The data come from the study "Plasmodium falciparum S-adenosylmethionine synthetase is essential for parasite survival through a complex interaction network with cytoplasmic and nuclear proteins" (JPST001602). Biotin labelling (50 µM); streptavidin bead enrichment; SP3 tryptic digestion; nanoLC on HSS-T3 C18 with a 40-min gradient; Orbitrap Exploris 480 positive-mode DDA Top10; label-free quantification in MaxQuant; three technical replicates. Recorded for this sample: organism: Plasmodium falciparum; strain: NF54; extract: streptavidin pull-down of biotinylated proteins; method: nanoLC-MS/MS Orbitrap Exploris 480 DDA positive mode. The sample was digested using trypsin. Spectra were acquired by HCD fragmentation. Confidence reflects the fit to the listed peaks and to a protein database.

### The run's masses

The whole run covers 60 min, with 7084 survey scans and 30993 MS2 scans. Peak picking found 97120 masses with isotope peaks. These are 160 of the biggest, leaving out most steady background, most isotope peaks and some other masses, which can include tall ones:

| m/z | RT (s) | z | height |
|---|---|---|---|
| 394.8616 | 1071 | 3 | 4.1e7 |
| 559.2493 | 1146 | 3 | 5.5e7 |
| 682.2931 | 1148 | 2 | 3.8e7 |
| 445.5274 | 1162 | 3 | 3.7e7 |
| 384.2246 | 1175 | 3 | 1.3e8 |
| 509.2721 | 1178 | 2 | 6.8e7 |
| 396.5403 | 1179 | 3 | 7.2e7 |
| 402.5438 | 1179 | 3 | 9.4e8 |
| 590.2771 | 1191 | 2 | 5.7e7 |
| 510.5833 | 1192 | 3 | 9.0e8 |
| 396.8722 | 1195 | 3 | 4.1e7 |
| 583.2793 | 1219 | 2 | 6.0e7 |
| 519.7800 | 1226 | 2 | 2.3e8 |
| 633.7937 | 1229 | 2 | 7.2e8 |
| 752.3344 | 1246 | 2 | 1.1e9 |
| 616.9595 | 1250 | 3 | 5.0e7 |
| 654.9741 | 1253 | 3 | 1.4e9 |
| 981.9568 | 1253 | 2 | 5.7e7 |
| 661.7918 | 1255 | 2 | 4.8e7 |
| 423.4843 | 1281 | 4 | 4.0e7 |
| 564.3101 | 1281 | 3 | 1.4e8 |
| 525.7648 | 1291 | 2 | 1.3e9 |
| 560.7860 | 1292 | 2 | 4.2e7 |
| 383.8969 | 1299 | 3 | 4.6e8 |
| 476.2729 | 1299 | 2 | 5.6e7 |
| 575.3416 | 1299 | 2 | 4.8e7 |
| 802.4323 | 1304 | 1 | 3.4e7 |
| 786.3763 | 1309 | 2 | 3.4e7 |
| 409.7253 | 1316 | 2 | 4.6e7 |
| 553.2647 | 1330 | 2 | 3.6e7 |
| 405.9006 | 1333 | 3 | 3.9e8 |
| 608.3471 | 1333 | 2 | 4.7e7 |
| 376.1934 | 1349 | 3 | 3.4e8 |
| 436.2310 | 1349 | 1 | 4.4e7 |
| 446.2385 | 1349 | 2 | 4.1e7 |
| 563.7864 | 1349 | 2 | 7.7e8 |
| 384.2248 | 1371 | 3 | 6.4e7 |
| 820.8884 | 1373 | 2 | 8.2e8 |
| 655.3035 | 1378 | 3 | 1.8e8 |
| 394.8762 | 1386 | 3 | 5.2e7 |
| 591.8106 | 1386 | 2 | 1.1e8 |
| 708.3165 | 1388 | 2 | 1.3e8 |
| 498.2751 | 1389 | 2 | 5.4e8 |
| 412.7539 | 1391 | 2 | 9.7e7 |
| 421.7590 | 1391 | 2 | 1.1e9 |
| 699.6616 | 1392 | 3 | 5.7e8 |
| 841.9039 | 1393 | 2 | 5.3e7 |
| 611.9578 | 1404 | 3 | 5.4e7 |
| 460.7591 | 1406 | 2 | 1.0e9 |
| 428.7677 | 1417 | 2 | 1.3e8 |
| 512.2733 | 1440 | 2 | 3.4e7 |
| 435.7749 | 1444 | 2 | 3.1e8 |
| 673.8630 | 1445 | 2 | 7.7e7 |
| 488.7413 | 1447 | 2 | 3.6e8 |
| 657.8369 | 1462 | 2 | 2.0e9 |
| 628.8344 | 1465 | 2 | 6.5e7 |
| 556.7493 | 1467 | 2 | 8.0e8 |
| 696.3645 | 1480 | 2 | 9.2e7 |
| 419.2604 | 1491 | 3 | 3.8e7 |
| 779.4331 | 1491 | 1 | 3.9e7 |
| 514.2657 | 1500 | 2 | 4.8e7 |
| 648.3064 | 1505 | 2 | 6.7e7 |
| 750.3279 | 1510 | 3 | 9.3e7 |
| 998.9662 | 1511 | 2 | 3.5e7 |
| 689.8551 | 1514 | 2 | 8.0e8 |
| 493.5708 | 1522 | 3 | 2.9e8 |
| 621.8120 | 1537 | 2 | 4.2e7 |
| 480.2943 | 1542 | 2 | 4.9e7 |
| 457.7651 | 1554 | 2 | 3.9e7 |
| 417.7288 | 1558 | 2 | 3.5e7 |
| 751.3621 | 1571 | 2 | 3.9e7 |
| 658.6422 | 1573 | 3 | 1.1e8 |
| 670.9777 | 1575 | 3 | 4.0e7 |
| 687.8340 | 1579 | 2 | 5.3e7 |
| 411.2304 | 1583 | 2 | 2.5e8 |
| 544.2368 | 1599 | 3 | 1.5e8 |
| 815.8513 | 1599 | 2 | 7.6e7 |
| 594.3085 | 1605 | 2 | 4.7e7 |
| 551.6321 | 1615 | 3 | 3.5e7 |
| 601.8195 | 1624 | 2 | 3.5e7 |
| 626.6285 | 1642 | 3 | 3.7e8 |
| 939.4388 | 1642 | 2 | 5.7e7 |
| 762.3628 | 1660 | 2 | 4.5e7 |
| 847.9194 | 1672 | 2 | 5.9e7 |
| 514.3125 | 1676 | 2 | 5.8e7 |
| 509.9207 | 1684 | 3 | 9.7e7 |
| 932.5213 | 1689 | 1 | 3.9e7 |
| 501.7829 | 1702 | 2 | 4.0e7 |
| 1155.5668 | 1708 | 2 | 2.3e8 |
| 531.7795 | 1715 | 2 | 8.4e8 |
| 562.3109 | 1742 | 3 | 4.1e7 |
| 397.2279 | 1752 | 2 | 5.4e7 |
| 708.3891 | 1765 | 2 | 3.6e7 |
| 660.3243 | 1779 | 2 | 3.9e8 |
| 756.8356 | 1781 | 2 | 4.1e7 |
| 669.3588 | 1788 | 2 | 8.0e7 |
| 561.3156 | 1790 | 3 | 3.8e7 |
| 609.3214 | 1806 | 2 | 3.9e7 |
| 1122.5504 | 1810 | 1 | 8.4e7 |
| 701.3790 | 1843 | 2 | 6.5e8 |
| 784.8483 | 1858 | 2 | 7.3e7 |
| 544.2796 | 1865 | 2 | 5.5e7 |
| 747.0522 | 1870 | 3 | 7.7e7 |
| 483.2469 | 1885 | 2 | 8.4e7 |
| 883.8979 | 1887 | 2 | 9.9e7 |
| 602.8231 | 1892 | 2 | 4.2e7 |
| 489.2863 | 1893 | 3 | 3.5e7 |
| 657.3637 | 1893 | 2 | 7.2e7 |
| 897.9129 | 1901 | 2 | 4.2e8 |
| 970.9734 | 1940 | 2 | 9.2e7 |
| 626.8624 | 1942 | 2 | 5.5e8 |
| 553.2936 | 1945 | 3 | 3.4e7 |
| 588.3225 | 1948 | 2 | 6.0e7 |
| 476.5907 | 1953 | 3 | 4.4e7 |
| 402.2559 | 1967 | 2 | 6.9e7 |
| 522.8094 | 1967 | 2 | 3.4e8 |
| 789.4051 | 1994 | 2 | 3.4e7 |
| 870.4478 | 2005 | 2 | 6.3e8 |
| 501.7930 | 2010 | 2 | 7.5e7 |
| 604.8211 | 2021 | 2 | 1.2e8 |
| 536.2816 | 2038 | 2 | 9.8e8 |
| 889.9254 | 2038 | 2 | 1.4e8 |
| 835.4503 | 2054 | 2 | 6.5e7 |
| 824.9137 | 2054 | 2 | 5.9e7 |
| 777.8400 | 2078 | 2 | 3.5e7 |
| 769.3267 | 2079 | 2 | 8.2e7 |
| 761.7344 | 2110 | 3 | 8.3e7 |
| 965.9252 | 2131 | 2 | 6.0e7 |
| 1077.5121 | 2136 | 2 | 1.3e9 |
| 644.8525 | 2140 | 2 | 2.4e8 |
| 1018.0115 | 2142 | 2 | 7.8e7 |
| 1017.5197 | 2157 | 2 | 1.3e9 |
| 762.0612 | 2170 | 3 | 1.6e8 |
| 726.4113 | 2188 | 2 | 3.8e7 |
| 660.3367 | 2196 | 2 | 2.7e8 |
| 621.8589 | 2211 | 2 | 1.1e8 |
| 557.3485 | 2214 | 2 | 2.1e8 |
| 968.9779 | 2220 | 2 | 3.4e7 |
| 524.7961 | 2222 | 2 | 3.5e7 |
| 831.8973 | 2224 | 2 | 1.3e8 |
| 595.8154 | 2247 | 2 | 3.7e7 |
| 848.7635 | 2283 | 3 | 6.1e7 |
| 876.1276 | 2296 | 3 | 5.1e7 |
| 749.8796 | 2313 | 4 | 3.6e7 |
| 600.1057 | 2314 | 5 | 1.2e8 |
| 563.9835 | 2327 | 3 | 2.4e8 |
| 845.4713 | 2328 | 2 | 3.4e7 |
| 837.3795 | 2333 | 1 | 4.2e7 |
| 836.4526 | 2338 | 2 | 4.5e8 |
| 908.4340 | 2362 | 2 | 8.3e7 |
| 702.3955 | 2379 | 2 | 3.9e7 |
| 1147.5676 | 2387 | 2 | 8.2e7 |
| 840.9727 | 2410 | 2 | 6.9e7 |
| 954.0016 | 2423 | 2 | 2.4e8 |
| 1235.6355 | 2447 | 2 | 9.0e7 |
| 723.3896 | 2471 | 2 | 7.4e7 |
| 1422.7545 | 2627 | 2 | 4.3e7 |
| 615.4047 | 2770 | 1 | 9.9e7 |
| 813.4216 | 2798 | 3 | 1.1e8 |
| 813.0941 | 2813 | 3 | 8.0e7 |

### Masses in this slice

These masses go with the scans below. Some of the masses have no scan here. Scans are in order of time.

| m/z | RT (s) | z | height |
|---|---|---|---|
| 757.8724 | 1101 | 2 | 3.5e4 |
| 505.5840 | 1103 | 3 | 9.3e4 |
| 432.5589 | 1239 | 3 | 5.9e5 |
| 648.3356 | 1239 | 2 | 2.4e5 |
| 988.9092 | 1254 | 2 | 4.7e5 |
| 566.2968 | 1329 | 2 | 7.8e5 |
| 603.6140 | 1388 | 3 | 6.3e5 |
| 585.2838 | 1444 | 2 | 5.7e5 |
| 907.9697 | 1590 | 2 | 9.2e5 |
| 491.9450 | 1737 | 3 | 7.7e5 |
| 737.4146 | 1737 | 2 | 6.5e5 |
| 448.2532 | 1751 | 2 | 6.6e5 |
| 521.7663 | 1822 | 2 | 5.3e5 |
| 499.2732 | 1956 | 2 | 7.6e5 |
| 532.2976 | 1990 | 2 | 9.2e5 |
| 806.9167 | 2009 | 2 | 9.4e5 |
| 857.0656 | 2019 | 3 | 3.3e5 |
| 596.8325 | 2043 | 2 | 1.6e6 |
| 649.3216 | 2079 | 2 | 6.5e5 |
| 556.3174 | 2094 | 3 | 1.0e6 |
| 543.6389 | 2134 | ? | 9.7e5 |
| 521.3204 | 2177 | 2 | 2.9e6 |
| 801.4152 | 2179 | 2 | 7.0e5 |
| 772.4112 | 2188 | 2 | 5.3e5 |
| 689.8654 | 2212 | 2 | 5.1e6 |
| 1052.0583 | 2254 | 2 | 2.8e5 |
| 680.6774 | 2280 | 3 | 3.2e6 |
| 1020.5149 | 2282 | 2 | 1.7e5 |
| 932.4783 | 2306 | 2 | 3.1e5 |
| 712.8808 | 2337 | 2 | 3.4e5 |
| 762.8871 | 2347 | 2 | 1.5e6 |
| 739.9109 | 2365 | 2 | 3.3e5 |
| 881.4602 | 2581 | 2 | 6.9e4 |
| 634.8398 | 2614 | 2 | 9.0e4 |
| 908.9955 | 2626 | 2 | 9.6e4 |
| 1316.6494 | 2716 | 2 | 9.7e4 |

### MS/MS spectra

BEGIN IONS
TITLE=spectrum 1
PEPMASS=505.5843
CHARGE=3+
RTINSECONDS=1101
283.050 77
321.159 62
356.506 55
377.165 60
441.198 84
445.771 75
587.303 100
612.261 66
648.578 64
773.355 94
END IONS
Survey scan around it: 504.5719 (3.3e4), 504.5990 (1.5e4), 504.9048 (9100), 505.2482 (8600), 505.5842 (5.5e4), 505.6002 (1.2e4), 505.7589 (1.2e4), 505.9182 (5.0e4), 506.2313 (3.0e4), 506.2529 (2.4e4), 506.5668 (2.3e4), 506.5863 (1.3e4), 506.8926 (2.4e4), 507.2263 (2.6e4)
Interpretation: KEEQNIGEPLDDK
Confidence in the match: good
Alternatives: -
Interpreted peaks:
377.17: y3
587.30: y5
773.36: y7
612.26: b5-NH3
441.20: internal PLDD

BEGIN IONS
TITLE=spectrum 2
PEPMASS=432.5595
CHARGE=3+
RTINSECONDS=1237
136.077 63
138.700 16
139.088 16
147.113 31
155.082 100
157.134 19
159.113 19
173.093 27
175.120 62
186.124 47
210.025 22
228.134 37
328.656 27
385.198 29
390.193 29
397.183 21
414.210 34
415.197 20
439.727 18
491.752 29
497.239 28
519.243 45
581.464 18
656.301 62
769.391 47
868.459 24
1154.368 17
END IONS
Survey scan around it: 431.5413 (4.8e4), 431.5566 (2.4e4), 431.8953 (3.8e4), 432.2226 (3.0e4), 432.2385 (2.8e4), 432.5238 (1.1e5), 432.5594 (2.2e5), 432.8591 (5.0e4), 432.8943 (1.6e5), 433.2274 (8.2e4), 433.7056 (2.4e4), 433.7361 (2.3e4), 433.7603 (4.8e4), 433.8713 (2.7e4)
Interpretation: EALNVLHENEK
Confidence in the match: firm
Alternatives: -
Interpreted peaks:
147.11: y1
390.19: y3
519.24: y4
656.30: y5
328.66: y5²⁺
769.39: y6
385.20: y6²⁺
868.46: y7
491.75: y8²⁺
173.09: a2

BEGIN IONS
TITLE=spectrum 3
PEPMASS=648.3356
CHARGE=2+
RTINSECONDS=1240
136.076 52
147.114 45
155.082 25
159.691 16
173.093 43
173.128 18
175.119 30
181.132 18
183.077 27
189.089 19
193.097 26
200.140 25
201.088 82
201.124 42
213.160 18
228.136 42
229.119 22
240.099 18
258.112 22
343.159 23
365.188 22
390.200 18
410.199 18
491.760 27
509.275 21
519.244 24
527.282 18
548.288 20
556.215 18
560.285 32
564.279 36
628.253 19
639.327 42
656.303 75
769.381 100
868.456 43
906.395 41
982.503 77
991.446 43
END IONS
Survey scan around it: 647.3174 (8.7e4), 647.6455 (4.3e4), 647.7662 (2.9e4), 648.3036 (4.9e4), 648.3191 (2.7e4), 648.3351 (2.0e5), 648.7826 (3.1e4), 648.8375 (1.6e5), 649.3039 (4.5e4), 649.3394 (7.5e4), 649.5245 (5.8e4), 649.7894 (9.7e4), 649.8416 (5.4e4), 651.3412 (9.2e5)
The same neutral mass as scan 2, in a different charge state and at about the same time. Recurring here: that scan's y1, y3, y4, y5, y6, y7 and y8²⁺.
Interpretation: EALNVLHENEK
Confidence in the match: firm
Alternatives: -
Interpreted peaks:
147.11: y1
390.20: y3
519.24: y4
656.30: y5
769.38: y6
868.46: y7
982.50: y8
491.76: y8²⁺
201.09: b2
527.28: b5
183.08: b2-H2O
509.28: b5-H2O
173.09: a2
639.33: parent-H2O²⁺
200.14: internal LN-CO
213.16: internal VL
228.14: internal LN

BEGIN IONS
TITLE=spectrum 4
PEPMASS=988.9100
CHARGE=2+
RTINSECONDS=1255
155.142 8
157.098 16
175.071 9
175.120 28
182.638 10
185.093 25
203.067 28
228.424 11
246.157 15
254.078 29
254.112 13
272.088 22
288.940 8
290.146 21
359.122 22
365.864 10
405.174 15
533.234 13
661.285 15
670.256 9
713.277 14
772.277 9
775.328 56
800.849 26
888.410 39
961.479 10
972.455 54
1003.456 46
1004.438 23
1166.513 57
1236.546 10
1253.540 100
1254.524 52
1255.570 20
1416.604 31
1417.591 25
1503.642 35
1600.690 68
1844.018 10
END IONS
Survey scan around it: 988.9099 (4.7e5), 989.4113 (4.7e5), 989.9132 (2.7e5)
Interpretation: DSSSPSYSYDINQQDDR
Confidence in the match: firm
Alternatives: -
Interpreted peaks:
175.12: y1
290.15: y2
405.17: y3
533.23: y4
661.29: y5
775.33: y6
888.41: y7
1003.46: y8
1166.51: y9
1253.54: y10
1416.60: y11
1503.64: y12
1600.69: y13
800.85: y13²⁺
203.07: b2
272.09: b3-H2O
359.12: b4-H2O
175.07: a2
157.10: internal SP-CO
185.09: internal SP
713.28: internal PSYSYD

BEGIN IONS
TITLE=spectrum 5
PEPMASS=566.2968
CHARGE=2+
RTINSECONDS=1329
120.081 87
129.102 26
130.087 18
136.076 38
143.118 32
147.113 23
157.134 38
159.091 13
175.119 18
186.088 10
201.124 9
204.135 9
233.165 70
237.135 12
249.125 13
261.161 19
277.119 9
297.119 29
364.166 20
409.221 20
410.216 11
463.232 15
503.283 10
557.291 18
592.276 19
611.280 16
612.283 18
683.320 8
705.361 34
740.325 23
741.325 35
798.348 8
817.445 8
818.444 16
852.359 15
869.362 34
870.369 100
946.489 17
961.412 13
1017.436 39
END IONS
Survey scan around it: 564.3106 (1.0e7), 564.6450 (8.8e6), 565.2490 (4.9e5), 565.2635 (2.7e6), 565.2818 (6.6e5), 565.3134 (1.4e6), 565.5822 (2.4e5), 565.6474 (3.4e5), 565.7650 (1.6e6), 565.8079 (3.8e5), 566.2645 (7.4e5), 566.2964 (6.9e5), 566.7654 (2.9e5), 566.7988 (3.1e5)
Interpretation: QGQILEVC(+57.02)GK
Confidence in the match: firm
Alternatives: -
Interpreted peaks:
147.11: y1
204.14: y2
364.17: y3
463.23: y4
592.28: y5
705.36: y6
818.44: y7
186.09: b2
129.10: y1-H2O
130.09: y1-NH3
297.12: b3-NH3
409.22: b4-H2O
557.29: parent-H2O²⁺

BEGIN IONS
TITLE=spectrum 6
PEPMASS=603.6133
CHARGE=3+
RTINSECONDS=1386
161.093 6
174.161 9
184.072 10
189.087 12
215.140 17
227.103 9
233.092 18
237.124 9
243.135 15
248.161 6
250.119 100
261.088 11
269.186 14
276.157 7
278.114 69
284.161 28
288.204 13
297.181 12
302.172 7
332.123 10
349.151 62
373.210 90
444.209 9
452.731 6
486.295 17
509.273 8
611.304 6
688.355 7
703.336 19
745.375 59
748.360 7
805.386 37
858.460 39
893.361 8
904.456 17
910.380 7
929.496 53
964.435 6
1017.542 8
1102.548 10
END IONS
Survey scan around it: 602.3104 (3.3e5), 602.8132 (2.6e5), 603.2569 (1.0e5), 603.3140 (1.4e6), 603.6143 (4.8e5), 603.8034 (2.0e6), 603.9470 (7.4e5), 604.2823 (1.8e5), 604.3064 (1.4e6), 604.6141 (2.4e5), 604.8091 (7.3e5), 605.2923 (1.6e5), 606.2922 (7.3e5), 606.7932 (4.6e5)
Interpretation: NYDSHIYNVGENDIR
Confidence in the match: tentative
Alternatives: -
Interpreted peaks:
288.20: y2
703.34: y6
278.11: b2
261.09: b2-NH3
250.12: a2
Further peaks fit a co-eluting peptide: STLVGHDTFTK/2 at m/z 603.31, with b2 189.09, y2 248.16, b3 302.17, y5 611.30, y6 748.36, y7 805.39, y8 904.46, y9 1017.54

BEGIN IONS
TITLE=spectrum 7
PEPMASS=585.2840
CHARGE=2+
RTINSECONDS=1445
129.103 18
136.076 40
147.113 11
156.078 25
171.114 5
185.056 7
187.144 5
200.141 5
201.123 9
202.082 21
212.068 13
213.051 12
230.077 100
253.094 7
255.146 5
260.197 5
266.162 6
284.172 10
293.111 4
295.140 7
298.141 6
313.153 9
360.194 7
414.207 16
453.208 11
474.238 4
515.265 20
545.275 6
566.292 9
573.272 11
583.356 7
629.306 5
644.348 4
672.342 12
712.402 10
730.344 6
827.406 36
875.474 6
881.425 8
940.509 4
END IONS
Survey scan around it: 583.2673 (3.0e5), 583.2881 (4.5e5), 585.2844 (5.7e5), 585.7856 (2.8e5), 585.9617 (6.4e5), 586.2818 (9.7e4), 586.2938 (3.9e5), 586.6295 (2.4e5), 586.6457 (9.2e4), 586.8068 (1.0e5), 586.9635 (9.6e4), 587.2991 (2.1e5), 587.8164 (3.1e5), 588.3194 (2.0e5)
Interpretation: DNLPTNPYVH
Confidence in the match: firm
Alternatives: -
Interpreted peaks:
156.08: y1
255.15: y2
515.27: y4
629.31: y5
827.41: y7
414.21: y7²⁺
230.08: b2
212.07: b2-H2O
213.05: b2-NH3
202.08: a2
295.14: internal PTN-H2O
313.15: internal PTN
360.19: internal PYV
474.24: internal NPYV
573.27: internal PTNPY
136.08: Imm-Y

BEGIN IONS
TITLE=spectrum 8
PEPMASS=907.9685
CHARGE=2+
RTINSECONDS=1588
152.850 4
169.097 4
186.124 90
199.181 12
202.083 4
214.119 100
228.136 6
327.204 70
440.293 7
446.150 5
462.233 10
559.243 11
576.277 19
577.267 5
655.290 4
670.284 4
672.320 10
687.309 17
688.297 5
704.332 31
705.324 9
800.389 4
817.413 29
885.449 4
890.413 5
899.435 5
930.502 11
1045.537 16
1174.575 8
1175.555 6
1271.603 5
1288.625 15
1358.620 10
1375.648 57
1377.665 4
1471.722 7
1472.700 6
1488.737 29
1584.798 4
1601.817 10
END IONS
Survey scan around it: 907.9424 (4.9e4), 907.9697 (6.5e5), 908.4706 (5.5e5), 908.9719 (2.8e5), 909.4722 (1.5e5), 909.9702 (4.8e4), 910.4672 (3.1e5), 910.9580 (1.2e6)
Interpretation: NVIISNEDIIQNNNSK
Confidence in the match: firm
Alternatives: -
Interpreted peaks:
462.23: y4
576.28: y5
704.33: y6
817.41: y7
930.50: y8
1045.54: y9
1174.58: y10
1288.63: y11
1375.65: y12
1488.74: y13
1601.82: y14
214.12: b2
327.20: b3
440.29: b4
559.24: y5-NH3
687.31: y6-NH3
800.39: y7-NH3
1271.60: y11-NH3
1358.62: y12-NH3
1471.72: y13-NH3
1584.80: y14-NH3
186.12: a2
202.08: internal SN
446.15: internal SNED

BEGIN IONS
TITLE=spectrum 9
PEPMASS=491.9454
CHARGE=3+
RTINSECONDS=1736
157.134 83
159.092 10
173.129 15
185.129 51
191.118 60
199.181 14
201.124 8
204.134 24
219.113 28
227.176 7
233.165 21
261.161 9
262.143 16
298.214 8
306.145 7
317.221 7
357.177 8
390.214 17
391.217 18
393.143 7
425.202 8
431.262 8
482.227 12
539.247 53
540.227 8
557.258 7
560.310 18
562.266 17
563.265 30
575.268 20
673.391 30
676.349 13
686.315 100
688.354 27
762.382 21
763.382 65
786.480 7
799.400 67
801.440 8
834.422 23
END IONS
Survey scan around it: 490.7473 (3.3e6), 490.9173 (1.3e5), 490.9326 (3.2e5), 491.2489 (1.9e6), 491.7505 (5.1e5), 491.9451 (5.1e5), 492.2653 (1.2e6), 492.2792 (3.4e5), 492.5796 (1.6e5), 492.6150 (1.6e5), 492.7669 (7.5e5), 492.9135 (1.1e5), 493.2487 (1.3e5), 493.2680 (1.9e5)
Interpretation: KTSEEILLENIGK
Confidence in the match: firm
Alternatives: -
Interpreted peaks:
204.13: y2
317.22: y3
431.26: y4
560.31: y5
673.39: y6
786.48: y7
159.09: b3²⁺
575.27: b5
688.35: b6
801.44: b7
557.26: b5-H2O
Further peaks fit a co-eluting peptide: FASLGDWGK/2 at m/z 490.75, with b2 219.11, b3 306.15, y3 390.21, y5 562.27, y7 762.38

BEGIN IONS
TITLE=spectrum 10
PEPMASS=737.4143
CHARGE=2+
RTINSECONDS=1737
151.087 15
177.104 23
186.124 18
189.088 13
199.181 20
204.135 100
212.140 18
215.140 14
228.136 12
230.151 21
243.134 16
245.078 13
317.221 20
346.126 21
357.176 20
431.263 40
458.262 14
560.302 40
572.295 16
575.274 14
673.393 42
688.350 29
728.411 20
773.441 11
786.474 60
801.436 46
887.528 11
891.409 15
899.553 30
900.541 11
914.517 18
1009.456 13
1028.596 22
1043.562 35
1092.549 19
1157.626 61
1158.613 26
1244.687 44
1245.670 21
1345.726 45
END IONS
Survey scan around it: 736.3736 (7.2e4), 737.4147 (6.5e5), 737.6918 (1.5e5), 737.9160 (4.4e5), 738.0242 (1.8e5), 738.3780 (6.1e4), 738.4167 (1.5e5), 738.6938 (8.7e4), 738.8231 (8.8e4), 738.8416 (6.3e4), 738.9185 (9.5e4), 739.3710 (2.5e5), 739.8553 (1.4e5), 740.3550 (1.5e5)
The same neutral mass as scan 9, in a different charge state and at about the same time. Recurring here: that scan's b6, b7, y2, y3, y4, y5, y6 and y7.
Interpretation: KTSEEILLENIGK
Confidence in the match: firm
Alternatives: -
Interpreted peaks:
204.14: y2
317.22: y3
431.26: y4
560.30: y5
673.39: y6
786.47: y7
899.55: y8
1028.60: y9
1244.69: y11
1345.73: y12
230.15: b2
575.27: b5
688.35: b6
801.44: b7
914.52: b8
1043.56: b9
1157.63: b10
186.12: y2-H2O
212.14: b2-H2O
773.44: a7
728.41: parent-H2O²⁺
189.09: internal TS
215.14: internal EI-CO
228.14: internal NI
243.13: internal EI
346.13: internal SEE
357.18: internal LEN

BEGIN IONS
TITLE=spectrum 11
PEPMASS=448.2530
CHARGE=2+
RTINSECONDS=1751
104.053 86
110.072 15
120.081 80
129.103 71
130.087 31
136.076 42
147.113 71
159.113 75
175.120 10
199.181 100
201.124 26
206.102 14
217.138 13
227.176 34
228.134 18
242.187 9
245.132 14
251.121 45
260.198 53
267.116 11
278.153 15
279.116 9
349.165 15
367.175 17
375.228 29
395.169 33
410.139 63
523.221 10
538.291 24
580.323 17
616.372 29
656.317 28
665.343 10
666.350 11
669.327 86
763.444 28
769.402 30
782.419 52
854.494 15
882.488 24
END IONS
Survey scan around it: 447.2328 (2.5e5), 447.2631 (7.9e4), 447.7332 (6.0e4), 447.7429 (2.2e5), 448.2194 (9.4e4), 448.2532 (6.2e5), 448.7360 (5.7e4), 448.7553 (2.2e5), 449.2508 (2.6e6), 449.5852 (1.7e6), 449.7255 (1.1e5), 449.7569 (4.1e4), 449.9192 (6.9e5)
Interpretation: ILMYDLK
Confidence in the match: firm
Alternatives: -
Interpreted peaks:
147.11: y1
260.20: y2
375.23: y3
538.29: y4
669.33: y5
782.42: y6
227.18: b2
129.10: y1-H2O
130.09: y1-NH3
242.19: y2-H2O
199.18: a2
217.14: internal LM-CO
245.13: internal LM
410.14: internal MYD
523.22: internal LMYD
104.05: Imm-M
136.08: Imm-Y

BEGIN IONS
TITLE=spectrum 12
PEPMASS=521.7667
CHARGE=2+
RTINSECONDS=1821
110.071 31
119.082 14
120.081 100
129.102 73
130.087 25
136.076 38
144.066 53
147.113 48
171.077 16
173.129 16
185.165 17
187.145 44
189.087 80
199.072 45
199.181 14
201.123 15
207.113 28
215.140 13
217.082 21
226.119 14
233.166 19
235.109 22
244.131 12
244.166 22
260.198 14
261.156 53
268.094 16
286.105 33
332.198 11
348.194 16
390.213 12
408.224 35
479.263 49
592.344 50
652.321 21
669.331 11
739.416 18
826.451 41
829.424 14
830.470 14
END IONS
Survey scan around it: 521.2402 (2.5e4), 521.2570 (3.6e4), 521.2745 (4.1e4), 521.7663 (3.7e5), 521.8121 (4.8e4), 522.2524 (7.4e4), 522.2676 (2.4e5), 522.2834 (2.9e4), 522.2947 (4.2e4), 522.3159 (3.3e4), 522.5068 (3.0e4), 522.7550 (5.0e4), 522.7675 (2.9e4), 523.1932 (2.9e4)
Interpretation: DTSFLAFNK
Confidence in the match: firm
Alternatives: -
Interpreted peaks:
147.11: y1
261.16: y2
408.22: y3
479.26: y4
592.34: y5
739.42: y6
826.45: y7
217.08: b2
129.10: y1-H2O
130.09: y1-NH3
244.13: y2-NH3
390.21: y3-H2O
199.07: b2-H2O
286.11: b3-H2O
189.09: a2
207.11: internal SF-CO
235.11: internal SF
332.20: internal FLA
348.19: internal SFL
120.08: Imm-F

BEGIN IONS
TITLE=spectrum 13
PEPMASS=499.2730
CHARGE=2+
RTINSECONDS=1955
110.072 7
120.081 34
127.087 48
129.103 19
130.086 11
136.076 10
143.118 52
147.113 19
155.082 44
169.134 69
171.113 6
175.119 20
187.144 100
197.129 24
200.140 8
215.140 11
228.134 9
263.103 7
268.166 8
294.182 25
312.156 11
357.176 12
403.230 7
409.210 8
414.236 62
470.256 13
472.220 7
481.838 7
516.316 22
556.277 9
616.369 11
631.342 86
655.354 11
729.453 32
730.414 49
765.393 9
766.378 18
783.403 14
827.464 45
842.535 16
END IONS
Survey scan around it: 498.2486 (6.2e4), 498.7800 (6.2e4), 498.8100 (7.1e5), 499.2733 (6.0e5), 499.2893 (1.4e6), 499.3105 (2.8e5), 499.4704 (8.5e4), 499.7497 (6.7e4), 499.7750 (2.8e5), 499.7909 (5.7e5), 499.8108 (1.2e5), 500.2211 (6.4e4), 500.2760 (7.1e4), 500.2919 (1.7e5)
Interpretation: TIQVFDFK
Confidence in the match: firm
Alternatives: -
Interpreted peaks:
147.11: y1
294.18: y2
409.21: y3
556.28: y4
655.35: y5
783.40: y6
215.14: b2
129.10: y1-H2O
130.09: y1-NH3
765.39: y6-H2O
766.38: y6-NH3
197.13: b2-H2O
187.14: a2
120.08: Imm-F

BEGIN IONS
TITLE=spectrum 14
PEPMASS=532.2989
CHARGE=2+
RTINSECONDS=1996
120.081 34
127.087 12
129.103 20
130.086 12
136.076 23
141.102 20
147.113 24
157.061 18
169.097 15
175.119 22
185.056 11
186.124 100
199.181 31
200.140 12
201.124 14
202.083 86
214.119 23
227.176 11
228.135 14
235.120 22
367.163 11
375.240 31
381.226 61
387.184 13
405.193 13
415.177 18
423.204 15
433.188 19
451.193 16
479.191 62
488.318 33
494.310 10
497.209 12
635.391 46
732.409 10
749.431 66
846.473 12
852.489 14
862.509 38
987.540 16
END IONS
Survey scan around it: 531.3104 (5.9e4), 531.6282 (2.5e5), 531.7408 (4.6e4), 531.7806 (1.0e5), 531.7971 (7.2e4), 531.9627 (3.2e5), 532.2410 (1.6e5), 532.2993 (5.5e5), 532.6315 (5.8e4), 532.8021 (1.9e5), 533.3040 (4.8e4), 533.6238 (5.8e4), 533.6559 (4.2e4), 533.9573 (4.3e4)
Interpretation: SNLNFLSIR
Confidence in the match: firm
Alternatives: -
Interpreted peaks:
175.12: y1
375.24: y3
488.32: y4
635.39: y5
749.43: y6
862.51: y7
202.08: b2
732.41: y6-NH3
185.06: b2-NH3
120.08: Imm-F

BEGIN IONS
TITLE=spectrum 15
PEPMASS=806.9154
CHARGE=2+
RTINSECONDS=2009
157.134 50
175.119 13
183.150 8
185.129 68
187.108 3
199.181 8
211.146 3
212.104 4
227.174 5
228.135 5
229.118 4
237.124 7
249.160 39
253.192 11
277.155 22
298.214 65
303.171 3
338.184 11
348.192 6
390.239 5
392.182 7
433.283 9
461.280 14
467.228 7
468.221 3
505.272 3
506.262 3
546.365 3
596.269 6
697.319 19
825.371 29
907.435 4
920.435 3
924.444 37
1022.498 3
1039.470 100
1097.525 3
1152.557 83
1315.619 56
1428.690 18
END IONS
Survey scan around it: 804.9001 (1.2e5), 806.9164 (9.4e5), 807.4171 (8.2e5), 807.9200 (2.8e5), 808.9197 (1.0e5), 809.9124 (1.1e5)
Interpretation: ALLYIDVQTEEYR
Confidence in the match: firm
Alternatives: -
Interpreted peaks:
175.12: y1
338.18: y2
467.23: y3
596.27: y4
697.32: y5
825.37: y6
924.44: y7
1039.47: y8
1152.56: y9
1315.62: y10
1428.69: y11
185.13: b2
298.21: b3
461.28: b4
157.13: a2
433.28: a4
199.18: internal LL-CO
227.17: internal LL
228.14: internal VQ
229.12: internal ID
249.16: internal LY-CO
277.16: internal LY
390.24: internal LLY
392.18: internal YID

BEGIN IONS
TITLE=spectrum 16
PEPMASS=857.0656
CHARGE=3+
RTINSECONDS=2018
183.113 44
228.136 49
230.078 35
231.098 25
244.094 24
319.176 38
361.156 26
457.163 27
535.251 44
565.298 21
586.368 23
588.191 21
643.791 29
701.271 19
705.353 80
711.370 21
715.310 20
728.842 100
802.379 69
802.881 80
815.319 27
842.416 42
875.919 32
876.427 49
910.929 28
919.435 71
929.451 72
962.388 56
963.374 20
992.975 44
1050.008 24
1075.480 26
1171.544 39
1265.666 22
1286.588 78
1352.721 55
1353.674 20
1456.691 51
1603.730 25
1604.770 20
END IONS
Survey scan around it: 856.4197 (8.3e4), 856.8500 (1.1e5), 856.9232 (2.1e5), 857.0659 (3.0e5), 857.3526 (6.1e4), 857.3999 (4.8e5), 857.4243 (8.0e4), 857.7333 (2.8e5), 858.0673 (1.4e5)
Interpretation: LNENNFSFFGIDNQSHGLSEGSR
Confidence in the match: firm
Alternatives: -
Interpreted peaks:
319.18: y3
535.25: y5
705.35: y7
842.42: y8
929.45: y9
1171.54: y11
1286.59: y12
643.79: y12²⁺
1456.69: y14
728.84: y14²⁺
1603.73: y15
802.38: y15²⁺
875.92: y16²⁺
919.44: y17²⁺
992.98: y18²⁺
1050.01: y19²⁺
228.14: b2
910.93: y17-NH3²⁺
715.31: b6-NH3
230.08: internal DN
244.09: internal NE
802.88: y15²⁺ isotope
876.43: y16²⁺ isotope

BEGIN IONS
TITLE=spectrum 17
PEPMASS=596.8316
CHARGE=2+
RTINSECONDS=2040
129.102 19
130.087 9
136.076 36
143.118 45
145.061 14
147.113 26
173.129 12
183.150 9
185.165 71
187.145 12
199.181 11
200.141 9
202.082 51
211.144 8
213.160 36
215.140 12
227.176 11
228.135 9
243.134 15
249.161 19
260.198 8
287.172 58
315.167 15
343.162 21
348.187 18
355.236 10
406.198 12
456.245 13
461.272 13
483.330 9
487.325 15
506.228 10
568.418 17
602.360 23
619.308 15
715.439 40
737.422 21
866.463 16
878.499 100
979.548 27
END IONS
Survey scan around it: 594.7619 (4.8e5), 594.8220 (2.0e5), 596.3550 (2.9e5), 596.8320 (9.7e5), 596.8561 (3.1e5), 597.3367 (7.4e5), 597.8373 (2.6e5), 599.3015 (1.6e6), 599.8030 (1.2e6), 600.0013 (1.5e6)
Interpretation: SGGIYLDNLIK
Confidence in the match: firm
Alternatives: -
Interpreted peaks:
147.11: y1
260.20: y2
487.33: y4
602.36: y5
715.44: y6
878.50: y7
145.06: b2
202.08: b3
315.17: b4
129.10: y1-H2O
130.09: y1-NH3
287.17: a4
228.14: internal GGI
343.16: internal LDN
456.25: internal LDNL
506.23: internal YLDN
136.08: Imm-Y

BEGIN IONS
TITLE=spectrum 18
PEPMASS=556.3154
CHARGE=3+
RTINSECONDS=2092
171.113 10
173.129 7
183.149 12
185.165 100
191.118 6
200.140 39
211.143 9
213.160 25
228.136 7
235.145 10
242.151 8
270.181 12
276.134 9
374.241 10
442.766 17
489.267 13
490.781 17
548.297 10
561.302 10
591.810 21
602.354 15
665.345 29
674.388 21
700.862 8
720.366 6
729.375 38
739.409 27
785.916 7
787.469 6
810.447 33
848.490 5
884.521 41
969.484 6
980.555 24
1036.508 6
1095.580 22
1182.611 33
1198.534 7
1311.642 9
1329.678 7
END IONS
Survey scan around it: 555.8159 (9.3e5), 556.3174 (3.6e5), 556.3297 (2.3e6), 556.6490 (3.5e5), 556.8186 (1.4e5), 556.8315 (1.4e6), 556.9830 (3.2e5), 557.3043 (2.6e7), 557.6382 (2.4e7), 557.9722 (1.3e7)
Interpretation: not identified

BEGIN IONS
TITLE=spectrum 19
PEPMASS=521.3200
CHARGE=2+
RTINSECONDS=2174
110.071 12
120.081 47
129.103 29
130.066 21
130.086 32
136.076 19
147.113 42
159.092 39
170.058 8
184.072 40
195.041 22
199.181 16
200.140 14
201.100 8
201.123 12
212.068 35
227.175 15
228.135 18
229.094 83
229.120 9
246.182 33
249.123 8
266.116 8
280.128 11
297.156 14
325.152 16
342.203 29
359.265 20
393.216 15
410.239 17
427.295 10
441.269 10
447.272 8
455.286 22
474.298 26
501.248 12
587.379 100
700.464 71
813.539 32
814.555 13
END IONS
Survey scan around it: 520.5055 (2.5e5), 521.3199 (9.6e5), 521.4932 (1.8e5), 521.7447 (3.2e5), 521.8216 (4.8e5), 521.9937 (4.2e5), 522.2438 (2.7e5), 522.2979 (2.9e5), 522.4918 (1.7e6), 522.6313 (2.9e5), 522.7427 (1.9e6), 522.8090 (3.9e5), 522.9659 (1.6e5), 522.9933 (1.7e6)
Interpretation: NNLILDIVK
Confidence in the match: firm
Alternatives: -
Interpreted peaks:
147.11: y1
246.18: y2
359.27: y3
474.30: y4
587.38: y5
700.46: y6
813.54: y7
229.09: b2
129.10: y1-H2O
130.09: y1-NH3
212.07: b2-NH3
325.15: b3-NH3
201.10: a2
199.18: internal LI-CO
200.14: internal NL-CO
201.12: internal LD-CO
227.18: internal LI
228.14: internal NL
229.12: internal LD
342.20: internal ILD
441.27: internal LDIV
455.29: internal LILD

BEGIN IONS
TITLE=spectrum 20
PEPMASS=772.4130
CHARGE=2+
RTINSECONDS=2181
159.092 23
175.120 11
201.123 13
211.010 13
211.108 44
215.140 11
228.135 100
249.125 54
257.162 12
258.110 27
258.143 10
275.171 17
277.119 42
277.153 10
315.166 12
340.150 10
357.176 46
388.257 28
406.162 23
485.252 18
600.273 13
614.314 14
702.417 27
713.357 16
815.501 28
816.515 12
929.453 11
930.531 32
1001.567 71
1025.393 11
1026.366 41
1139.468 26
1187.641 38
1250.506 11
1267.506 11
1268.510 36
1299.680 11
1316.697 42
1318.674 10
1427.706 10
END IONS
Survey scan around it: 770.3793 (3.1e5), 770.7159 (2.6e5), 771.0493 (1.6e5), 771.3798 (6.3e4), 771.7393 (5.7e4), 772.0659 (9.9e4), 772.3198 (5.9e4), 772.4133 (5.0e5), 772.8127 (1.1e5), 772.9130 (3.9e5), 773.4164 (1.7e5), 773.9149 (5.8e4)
Interpretation: VQEWADLSNILQK
Confidence in the match: firm
Alternatives: -
Interpreted peaks:
275.17: y2
388.26: y3
702.42: y6
815.50: y7
930.53: y8
1001.57: y9
1187.64: y10
1316.70: y11
228.14: b2
357.18: b3
929.45: b8
257.16: y2-H2O
258.14: y2-NH3
1299.68: y11-NH3
1427.71: y12-NH3
211.11: b2-NH3
340.15: b3-NH3
201.12: internal LS
258.11: internal QE
315.17: internal LSN
159.09: Imm-W

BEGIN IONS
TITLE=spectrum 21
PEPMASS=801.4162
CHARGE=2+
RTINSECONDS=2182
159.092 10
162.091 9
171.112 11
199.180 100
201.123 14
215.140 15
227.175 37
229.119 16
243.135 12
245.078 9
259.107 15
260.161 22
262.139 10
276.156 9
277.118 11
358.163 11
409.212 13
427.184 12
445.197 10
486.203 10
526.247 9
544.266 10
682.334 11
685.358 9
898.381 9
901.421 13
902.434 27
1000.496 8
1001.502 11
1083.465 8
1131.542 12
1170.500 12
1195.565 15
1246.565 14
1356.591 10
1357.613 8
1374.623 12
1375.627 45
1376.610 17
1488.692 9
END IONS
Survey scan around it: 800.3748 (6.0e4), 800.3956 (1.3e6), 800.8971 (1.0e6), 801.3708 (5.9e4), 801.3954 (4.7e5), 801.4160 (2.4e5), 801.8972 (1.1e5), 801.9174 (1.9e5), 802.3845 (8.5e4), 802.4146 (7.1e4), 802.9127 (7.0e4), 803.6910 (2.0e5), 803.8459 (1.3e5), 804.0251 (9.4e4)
Interpretation: unidentified

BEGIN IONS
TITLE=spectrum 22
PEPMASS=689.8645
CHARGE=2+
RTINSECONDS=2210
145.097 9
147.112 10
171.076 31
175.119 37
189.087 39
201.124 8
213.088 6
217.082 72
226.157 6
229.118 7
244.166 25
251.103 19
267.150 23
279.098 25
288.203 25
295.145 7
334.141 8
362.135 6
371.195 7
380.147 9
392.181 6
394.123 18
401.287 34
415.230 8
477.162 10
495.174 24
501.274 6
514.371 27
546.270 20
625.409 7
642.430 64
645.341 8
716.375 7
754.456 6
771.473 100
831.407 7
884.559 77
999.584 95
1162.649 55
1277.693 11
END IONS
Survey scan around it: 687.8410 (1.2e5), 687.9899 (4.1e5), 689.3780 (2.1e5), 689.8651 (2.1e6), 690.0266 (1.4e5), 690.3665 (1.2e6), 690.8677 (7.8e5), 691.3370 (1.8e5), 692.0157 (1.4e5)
Interpretation: TDYDLEQIILR
Confidence in the match: firm
Alternatives: -
Interpreted peaks:
175.12: y1
288.20: y2
401.29: y3
514.37: y4
642.43: y5
771.47: y6
884.56: y7
999.58: y8
1162.65: y9
217.08: b2
380.15: b3
495.17: b4
625.41: y5-NH3
362.14: b3-H2O
477.16: b4-H2O
189.09: a2
201.12: internal DL-CO
229.12: internal DL
251.10: internal DY-CO
279.10: internal DY
371.20: internal LEQ
392.18: internal YDL
394.12: internal DYD

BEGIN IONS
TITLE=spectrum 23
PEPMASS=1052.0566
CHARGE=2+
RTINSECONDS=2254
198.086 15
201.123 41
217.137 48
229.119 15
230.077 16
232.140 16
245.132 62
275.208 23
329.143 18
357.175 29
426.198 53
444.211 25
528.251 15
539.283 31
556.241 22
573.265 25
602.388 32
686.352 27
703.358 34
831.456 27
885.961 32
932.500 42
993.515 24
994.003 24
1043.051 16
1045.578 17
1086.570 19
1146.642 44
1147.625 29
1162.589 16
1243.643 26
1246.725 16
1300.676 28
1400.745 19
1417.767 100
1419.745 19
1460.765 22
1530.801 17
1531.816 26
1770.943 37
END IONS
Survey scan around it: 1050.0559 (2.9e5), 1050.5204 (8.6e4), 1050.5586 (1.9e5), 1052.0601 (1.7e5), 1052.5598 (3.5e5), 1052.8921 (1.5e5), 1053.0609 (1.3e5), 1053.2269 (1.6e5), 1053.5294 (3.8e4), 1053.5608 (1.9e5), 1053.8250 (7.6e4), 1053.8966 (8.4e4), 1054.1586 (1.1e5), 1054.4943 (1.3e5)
Interpretation: MLVDNIGDVTITNDGATILK
Confidence in the match: good
Alternatives: -
Interpreted peaks:
602.39: y6
831.46: y8
932.50: y9
1045.58: y10
1146.64: y11
1417.77: y14
245.13: b2
573.27: b5
686.35: b6
1400.75: y14-NH3
556.24: b5-NH3
217.14: a2
1043.05: parent-H2O²⁺
201.12: internal VT
230.08: internal DN
329.14: internal VDN
Further peaks fit a co-eluting peptide: DIQSLLSNLSVGSAPAAAAQVTTEKPSEDKK/3 at m/z 1052.56, with b2 229.12, y2 275.21, b3 357.18, b4 444.21, y6 703.36, y10 1162.59, y13 1460.77

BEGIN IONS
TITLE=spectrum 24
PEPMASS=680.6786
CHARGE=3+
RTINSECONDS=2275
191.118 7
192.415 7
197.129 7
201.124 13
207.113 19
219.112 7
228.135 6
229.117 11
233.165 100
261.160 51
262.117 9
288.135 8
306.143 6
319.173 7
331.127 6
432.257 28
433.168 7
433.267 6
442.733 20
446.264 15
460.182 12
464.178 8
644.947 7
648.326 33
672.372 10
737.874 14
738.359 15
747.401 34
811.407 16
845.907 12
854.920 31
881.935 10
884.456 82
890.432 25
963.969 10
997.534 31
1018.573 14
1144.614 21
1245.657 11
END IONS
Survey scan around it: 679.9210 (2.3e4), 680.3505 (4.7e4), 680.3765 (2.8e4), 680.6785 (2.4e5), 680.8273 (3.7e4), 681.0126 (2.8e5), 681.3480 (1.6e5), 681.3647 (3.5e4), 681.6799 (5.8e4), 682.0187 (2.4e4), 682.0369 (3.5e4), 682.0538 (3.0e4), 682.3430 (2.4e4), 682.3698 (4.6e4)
Interpretation: IFASFNDTFIHVTDLSGR
Confidence in the match: firm
Alternatives: -
Interpreted peaks:
319.17: y3
432.26: y4
648.33: y6
747.40: y7
884.46: y8
442.73: y8²⁺
997.53: y9
1144.61: y10
1245.66: y11
737.87: y13²⁺
811.41: y14²⁺
854.92: y15²⁺
890.43: y16²⁺
963.97: y17²⁺
261.16: b2
845.91: y15-H2O²⁺
881.94: y16-NH3²⁺
233.17: a2
191.12: internal FA-CO
201.12: internal VT
219.11: internal FA
229.12: internal DL
262.12: internal FN
288.14: internal FAS-H2O
306.14: internal FAS
331.13: internal NDT
464.18: internal SFND

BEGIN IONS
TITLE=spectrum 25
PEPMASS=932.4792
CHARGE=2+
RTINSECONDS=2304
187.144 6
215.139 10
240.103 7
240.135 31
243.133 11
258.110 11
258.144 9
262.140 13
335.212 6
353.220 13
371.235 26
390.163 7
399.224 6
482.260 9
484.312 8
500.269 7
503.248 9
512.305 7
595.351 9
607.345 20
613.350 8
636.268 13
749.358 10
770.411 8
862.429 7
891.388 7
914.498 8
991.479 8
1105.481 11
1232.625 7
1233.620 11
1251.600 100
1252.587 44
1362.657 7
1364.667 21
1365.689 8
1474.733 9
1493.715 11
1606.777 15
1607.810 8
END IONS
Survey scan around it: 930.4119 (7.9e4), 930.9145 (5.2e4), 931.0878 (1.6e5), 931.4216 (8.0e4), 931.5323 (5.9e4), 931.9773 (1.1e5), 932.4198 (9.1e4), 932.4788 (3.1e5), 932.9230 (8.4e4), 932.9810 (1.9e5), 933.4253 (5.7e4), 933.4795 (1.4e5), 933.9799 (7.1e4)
Interpretation: EKLELPYELLC(+57.02)DVDK
Confidence in the match: firm
Alternatives: -
Interpreted peaks:
262.14: y2
636.27: y5
749.36: y6
862.43: y7
991.48: y8
1251.60: y10
1364.67: y11
1493.72: y12
1606.78: y13
258.14: b2
371.24: b3
500.27: b4
613.35: b5
240.14: b2-H2O
353.22: b3-H2O
482.26: b4-H2O
595.35: b5-H2O
215.14: internal LE-CO
243.13: internal LE
390.16: internal PYE
484.31: internal KLEL
503.25: internal ELPY

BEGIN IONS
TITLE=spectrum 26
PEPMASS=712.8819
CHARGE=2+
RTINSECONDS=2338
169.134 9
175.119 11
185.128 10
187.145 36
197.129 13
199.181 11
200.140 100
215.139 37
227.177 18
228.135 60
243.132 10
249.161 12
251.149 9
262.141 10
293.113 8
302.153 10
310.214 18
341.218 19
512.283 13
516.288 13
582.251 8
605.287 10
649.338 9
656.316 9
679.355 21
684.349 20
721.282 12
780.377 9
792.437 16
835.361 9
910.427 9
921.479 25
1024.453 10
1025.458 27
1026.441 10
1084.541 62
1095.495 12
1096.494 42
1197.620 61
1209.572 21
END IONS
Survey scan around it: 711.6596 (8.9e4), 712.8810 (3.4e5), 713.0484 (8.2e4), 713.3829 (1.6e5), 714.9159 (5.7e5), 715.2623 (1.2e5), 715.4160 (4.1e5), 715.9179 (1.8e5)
Interpretation: NIIYEIYNNLR
Confidence in the match: firm
Alternatives: -
Interpreted peaks:
175.12: y1
516.29: y4
679.36: y5
792.44: y6
921.48: y7
1084.54: y8
1197.62: y9
228.14: b2
341.22: b3
200.14: a2
199.18: internal II-CO
215.14: internal EI-CO
227.18: internal II
243.13: internal EI
293.11: internal YE

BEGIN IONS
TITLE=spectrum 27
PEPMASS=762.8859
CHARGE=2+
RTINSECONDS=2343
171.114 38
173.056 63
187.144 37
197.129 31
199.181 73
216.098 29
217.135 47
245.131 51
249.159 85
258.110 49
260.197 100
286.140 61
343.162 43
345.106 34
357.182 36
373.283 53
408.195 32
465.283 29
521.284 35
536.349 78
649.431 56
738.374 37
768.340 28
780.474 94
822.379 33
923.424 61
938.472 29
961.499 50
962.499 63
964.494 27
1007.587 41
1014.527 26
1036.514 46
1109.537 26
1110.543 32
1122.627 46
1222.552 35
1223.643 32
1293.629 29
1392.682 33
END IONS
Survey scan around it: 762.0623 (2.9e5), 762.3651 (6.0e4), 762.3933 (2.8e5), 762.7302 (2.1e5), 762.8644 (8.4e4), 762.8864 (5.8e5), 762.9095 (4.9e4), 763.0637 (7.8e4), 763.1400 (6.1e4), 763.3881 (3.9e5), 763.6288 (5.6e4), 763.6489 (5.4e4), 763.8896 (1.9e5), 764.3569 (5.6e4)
Interpretation: GDETDNLMIYIIK
Confidence in the match: firm
Alternatives: -
Interpreted peaks:
260.20: y2
373.28: y3
536.35: y4
649.43: y5
780.47: y6
1007.59: y8
1122.63: y9
173.06: b2
343.16: internal DNL
408.20: internal MIY
521.28: internal LMIY

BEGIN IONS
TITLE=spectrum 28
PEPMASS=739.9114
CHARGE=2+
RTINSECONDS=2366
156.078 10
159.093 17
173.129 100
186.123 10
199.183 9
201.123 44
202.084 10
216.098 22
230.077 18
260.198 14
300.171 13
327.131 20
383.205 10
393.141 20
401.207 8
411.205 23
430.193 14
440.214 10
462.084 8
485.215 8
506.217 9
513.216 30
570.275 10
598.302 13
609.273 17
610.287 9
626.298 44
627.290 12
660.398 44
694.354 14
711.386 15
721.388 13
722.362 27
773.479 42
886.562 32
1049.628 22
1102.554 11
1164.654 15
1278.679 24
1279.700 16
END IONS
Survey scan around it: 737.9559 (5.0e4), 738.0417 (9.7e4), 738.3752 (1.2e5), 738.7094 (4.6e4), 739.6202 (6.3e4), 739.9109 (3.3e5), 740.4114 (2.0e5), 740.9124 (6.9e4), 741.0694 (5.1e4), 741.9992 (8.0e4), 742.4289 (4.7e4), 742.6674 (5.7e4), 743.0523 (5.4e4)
Interpretation: SINDYLIGTLELK
Confidence in the match: firm
Alternatives: -
Interpreted peaks:
260.20: y2
660.40: y6
773.48: y7
886.56: y8
1049.63: y9
1164.65: y10
1278.68: y11
201.12: b2
430.19: b4
173.13: a2
202.08: internal ND-CO
230.08: internal ND
393.14: internal NDY
401.21: internal GTLE

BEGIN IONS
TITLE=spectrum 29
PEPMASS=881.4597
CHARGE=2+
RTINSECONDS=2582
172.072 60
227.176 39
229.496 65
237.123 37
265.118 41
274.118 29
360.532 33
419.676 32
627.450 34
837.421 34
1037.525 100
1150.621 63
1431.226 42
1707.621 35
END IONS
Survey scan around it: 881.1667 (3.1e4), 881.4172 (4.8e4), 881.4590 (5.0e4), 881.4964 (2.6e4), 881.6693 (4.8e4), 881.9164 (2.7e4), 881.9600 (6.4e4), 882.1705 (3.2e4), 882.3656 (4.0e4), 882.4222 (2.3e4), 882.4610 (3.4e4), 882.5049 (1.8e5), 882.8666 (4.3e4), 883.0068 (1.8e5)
Interpretation: YTSFIISVLNQYADK
Confidence in the match: tentative
Alternatives: -
Interpreted peaks:
1037.53: y9
1150.62: y10
265.12: b2
237.12: a2

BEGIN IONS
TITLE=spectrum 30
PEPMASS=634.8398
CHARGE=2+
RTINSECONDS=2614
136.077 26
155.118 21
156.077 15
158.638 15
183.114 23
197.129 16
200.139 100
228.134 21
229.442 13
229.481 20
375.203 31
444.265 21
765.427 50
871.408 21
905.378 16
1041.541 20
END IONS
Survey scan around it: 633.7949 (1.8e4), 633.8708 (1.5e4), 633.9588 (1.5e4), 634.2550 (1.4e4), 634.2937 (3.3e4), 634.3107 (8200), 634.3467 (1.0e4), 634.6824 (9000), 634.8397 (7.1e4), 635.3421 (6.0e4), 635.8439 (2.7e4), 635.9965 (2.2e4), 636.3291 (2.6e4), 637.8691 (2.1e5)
Interpretation: NLFEPFNIFK
Confidence in the match: good
Alternatives: -
Interpreted peaks:
765.43: y6
1041.54: y8
228.13: b2
375.20: b3
200.14: a2

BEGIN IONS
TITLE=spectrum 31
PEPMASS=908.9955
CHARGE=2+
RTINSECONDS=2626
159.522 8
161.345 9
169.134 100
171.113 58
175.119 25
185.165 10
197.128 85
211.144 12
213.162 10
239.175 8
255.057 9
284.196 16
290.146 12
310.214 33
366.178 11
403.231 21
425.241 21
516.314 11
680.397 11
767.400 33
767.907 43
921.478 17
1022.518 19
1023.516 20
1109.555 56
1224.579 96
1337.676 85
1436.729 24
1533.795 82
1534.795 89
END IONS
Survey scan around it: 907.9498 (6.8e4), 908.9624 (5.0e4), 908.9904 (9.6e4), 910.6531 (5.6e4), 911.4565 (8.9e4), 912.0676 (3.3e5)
Interpretation: AVLPVIDSTNQYLLDR
Confidence in the match: firm
Alternatives: -
Interpreted peaks:
175.12: y1
290.15: y2
403.23: y3
516.31: y4
921.48: y7
1022.52: y8
1109.56: y9
1224.58: y10
1337.68: y11
1436.73: y12
1533.80: y13
767.40: y13²⁺
171.11: b2
284.20: b3
169.13: internal PV-CO
197.13: internal PV
211.14: internal LP
310.21: internal VLP
425.24: internal PVID
767.91: y13²⁺ isotope
1023.52: y8 isotope
1534.80: y13 isotope

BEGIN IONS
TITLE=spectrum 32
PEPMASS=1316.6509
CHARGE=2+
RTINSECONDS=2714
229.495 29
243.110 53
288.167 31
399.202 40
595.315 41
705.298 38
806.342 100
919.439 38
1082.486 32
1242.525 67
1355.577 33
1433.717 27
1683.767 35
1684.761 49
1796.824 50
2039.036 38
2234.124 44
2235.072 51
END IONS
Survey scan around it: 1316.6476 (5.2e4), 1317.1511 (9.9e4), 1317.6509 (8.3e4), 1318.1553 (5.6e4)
Interpretation: GVNQPVIQLVDNIC(+57.02)YITSQNHGY
Confidence in the match: good
Alternatives: -
Interpreted peaks:
705.30: y6
806.34: y7
919.44: y8
1082.49: y9
1242.53: y10
1683.77: y14
1796.82: y15
2234.12: y19
399.20: b4
595.32: b6
243.11: internal NQ
1684.76: y14 isotope

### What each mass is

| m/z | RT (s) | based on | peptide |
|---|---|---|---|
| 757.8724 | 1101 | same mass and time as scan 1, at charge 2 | KEEQNIGEPLDDK |
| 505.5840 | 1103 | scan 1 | KEEQNIGEPLDDK |
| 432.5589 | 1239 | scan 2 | EALNVLHENEK |
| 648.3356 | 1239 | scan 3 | EALNVLHENEK |
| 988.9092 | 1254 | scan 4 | DSSSPSYSYDINQQDDR |
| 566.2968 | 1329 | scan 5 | QGQILEVC(+57.02)GK |
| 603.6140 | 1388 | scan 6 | NYDSHIYNVGENDIR (uncertain) |
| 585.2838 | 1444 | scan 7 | DNLPTNPYVH |
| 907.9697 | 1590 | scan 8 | NVIISNEDIIQNNNSK |
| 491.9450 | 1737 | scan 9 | KTSEEILLENIGK |
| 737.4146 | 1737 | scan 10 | KTSEEILLENIGK |
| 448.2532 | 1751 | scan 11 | ILMYDLK |
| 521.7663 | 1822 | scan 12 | DTSFLAFNK |
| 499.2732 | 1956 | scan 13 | TIQVFDFK |
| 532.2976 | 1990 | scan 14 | SNLNFLSIR |
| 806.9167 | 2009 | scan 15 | ALLYIDVQTEEYR |
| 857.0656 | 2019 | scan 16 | LNENNFSFFGIDNQSHGLSEGSR |
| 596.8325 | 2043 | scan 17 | SGGIYLDNLIK |
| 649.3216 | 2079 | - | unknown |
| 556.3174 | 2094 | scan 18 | unknown |
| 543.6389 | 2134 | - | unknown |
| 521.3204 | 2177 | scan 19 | NNLILDIVK |
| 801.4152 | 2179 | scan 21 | unknown |
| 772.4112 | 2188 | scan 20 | VQEWADLSNILQK |
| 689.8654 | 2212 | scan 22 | TDYDLEQIILR |
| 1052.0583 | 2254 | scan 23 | MLVDNIGDVTITNDGATILK |
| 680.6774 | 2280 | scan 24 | IFASFNDTFIHVTDLSGR |
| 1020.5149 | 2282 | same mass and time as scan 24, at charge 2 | IFASFNDTFIHVTDLSGR |
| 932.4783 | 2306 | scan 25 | EKLELPYELLC(+57.02)DVDK |
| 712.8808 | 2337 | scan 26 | NIIYEIYNNLR |
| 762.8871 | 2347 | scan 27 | GDETDNLMIYIIK |
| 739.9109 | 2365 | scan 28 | SINDYLIGTLELK |
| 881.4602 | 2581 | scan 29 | YTSFIISVLNQYADK (uncertain) |
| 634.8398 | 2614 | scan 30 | NLFEPFNIFK |
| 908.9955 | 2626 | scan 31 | AVLPVIDSTNQYLLDR |
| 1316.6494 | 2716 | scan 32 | GVNQPVIQLVDNIC(+57.02)YITSQNHGY |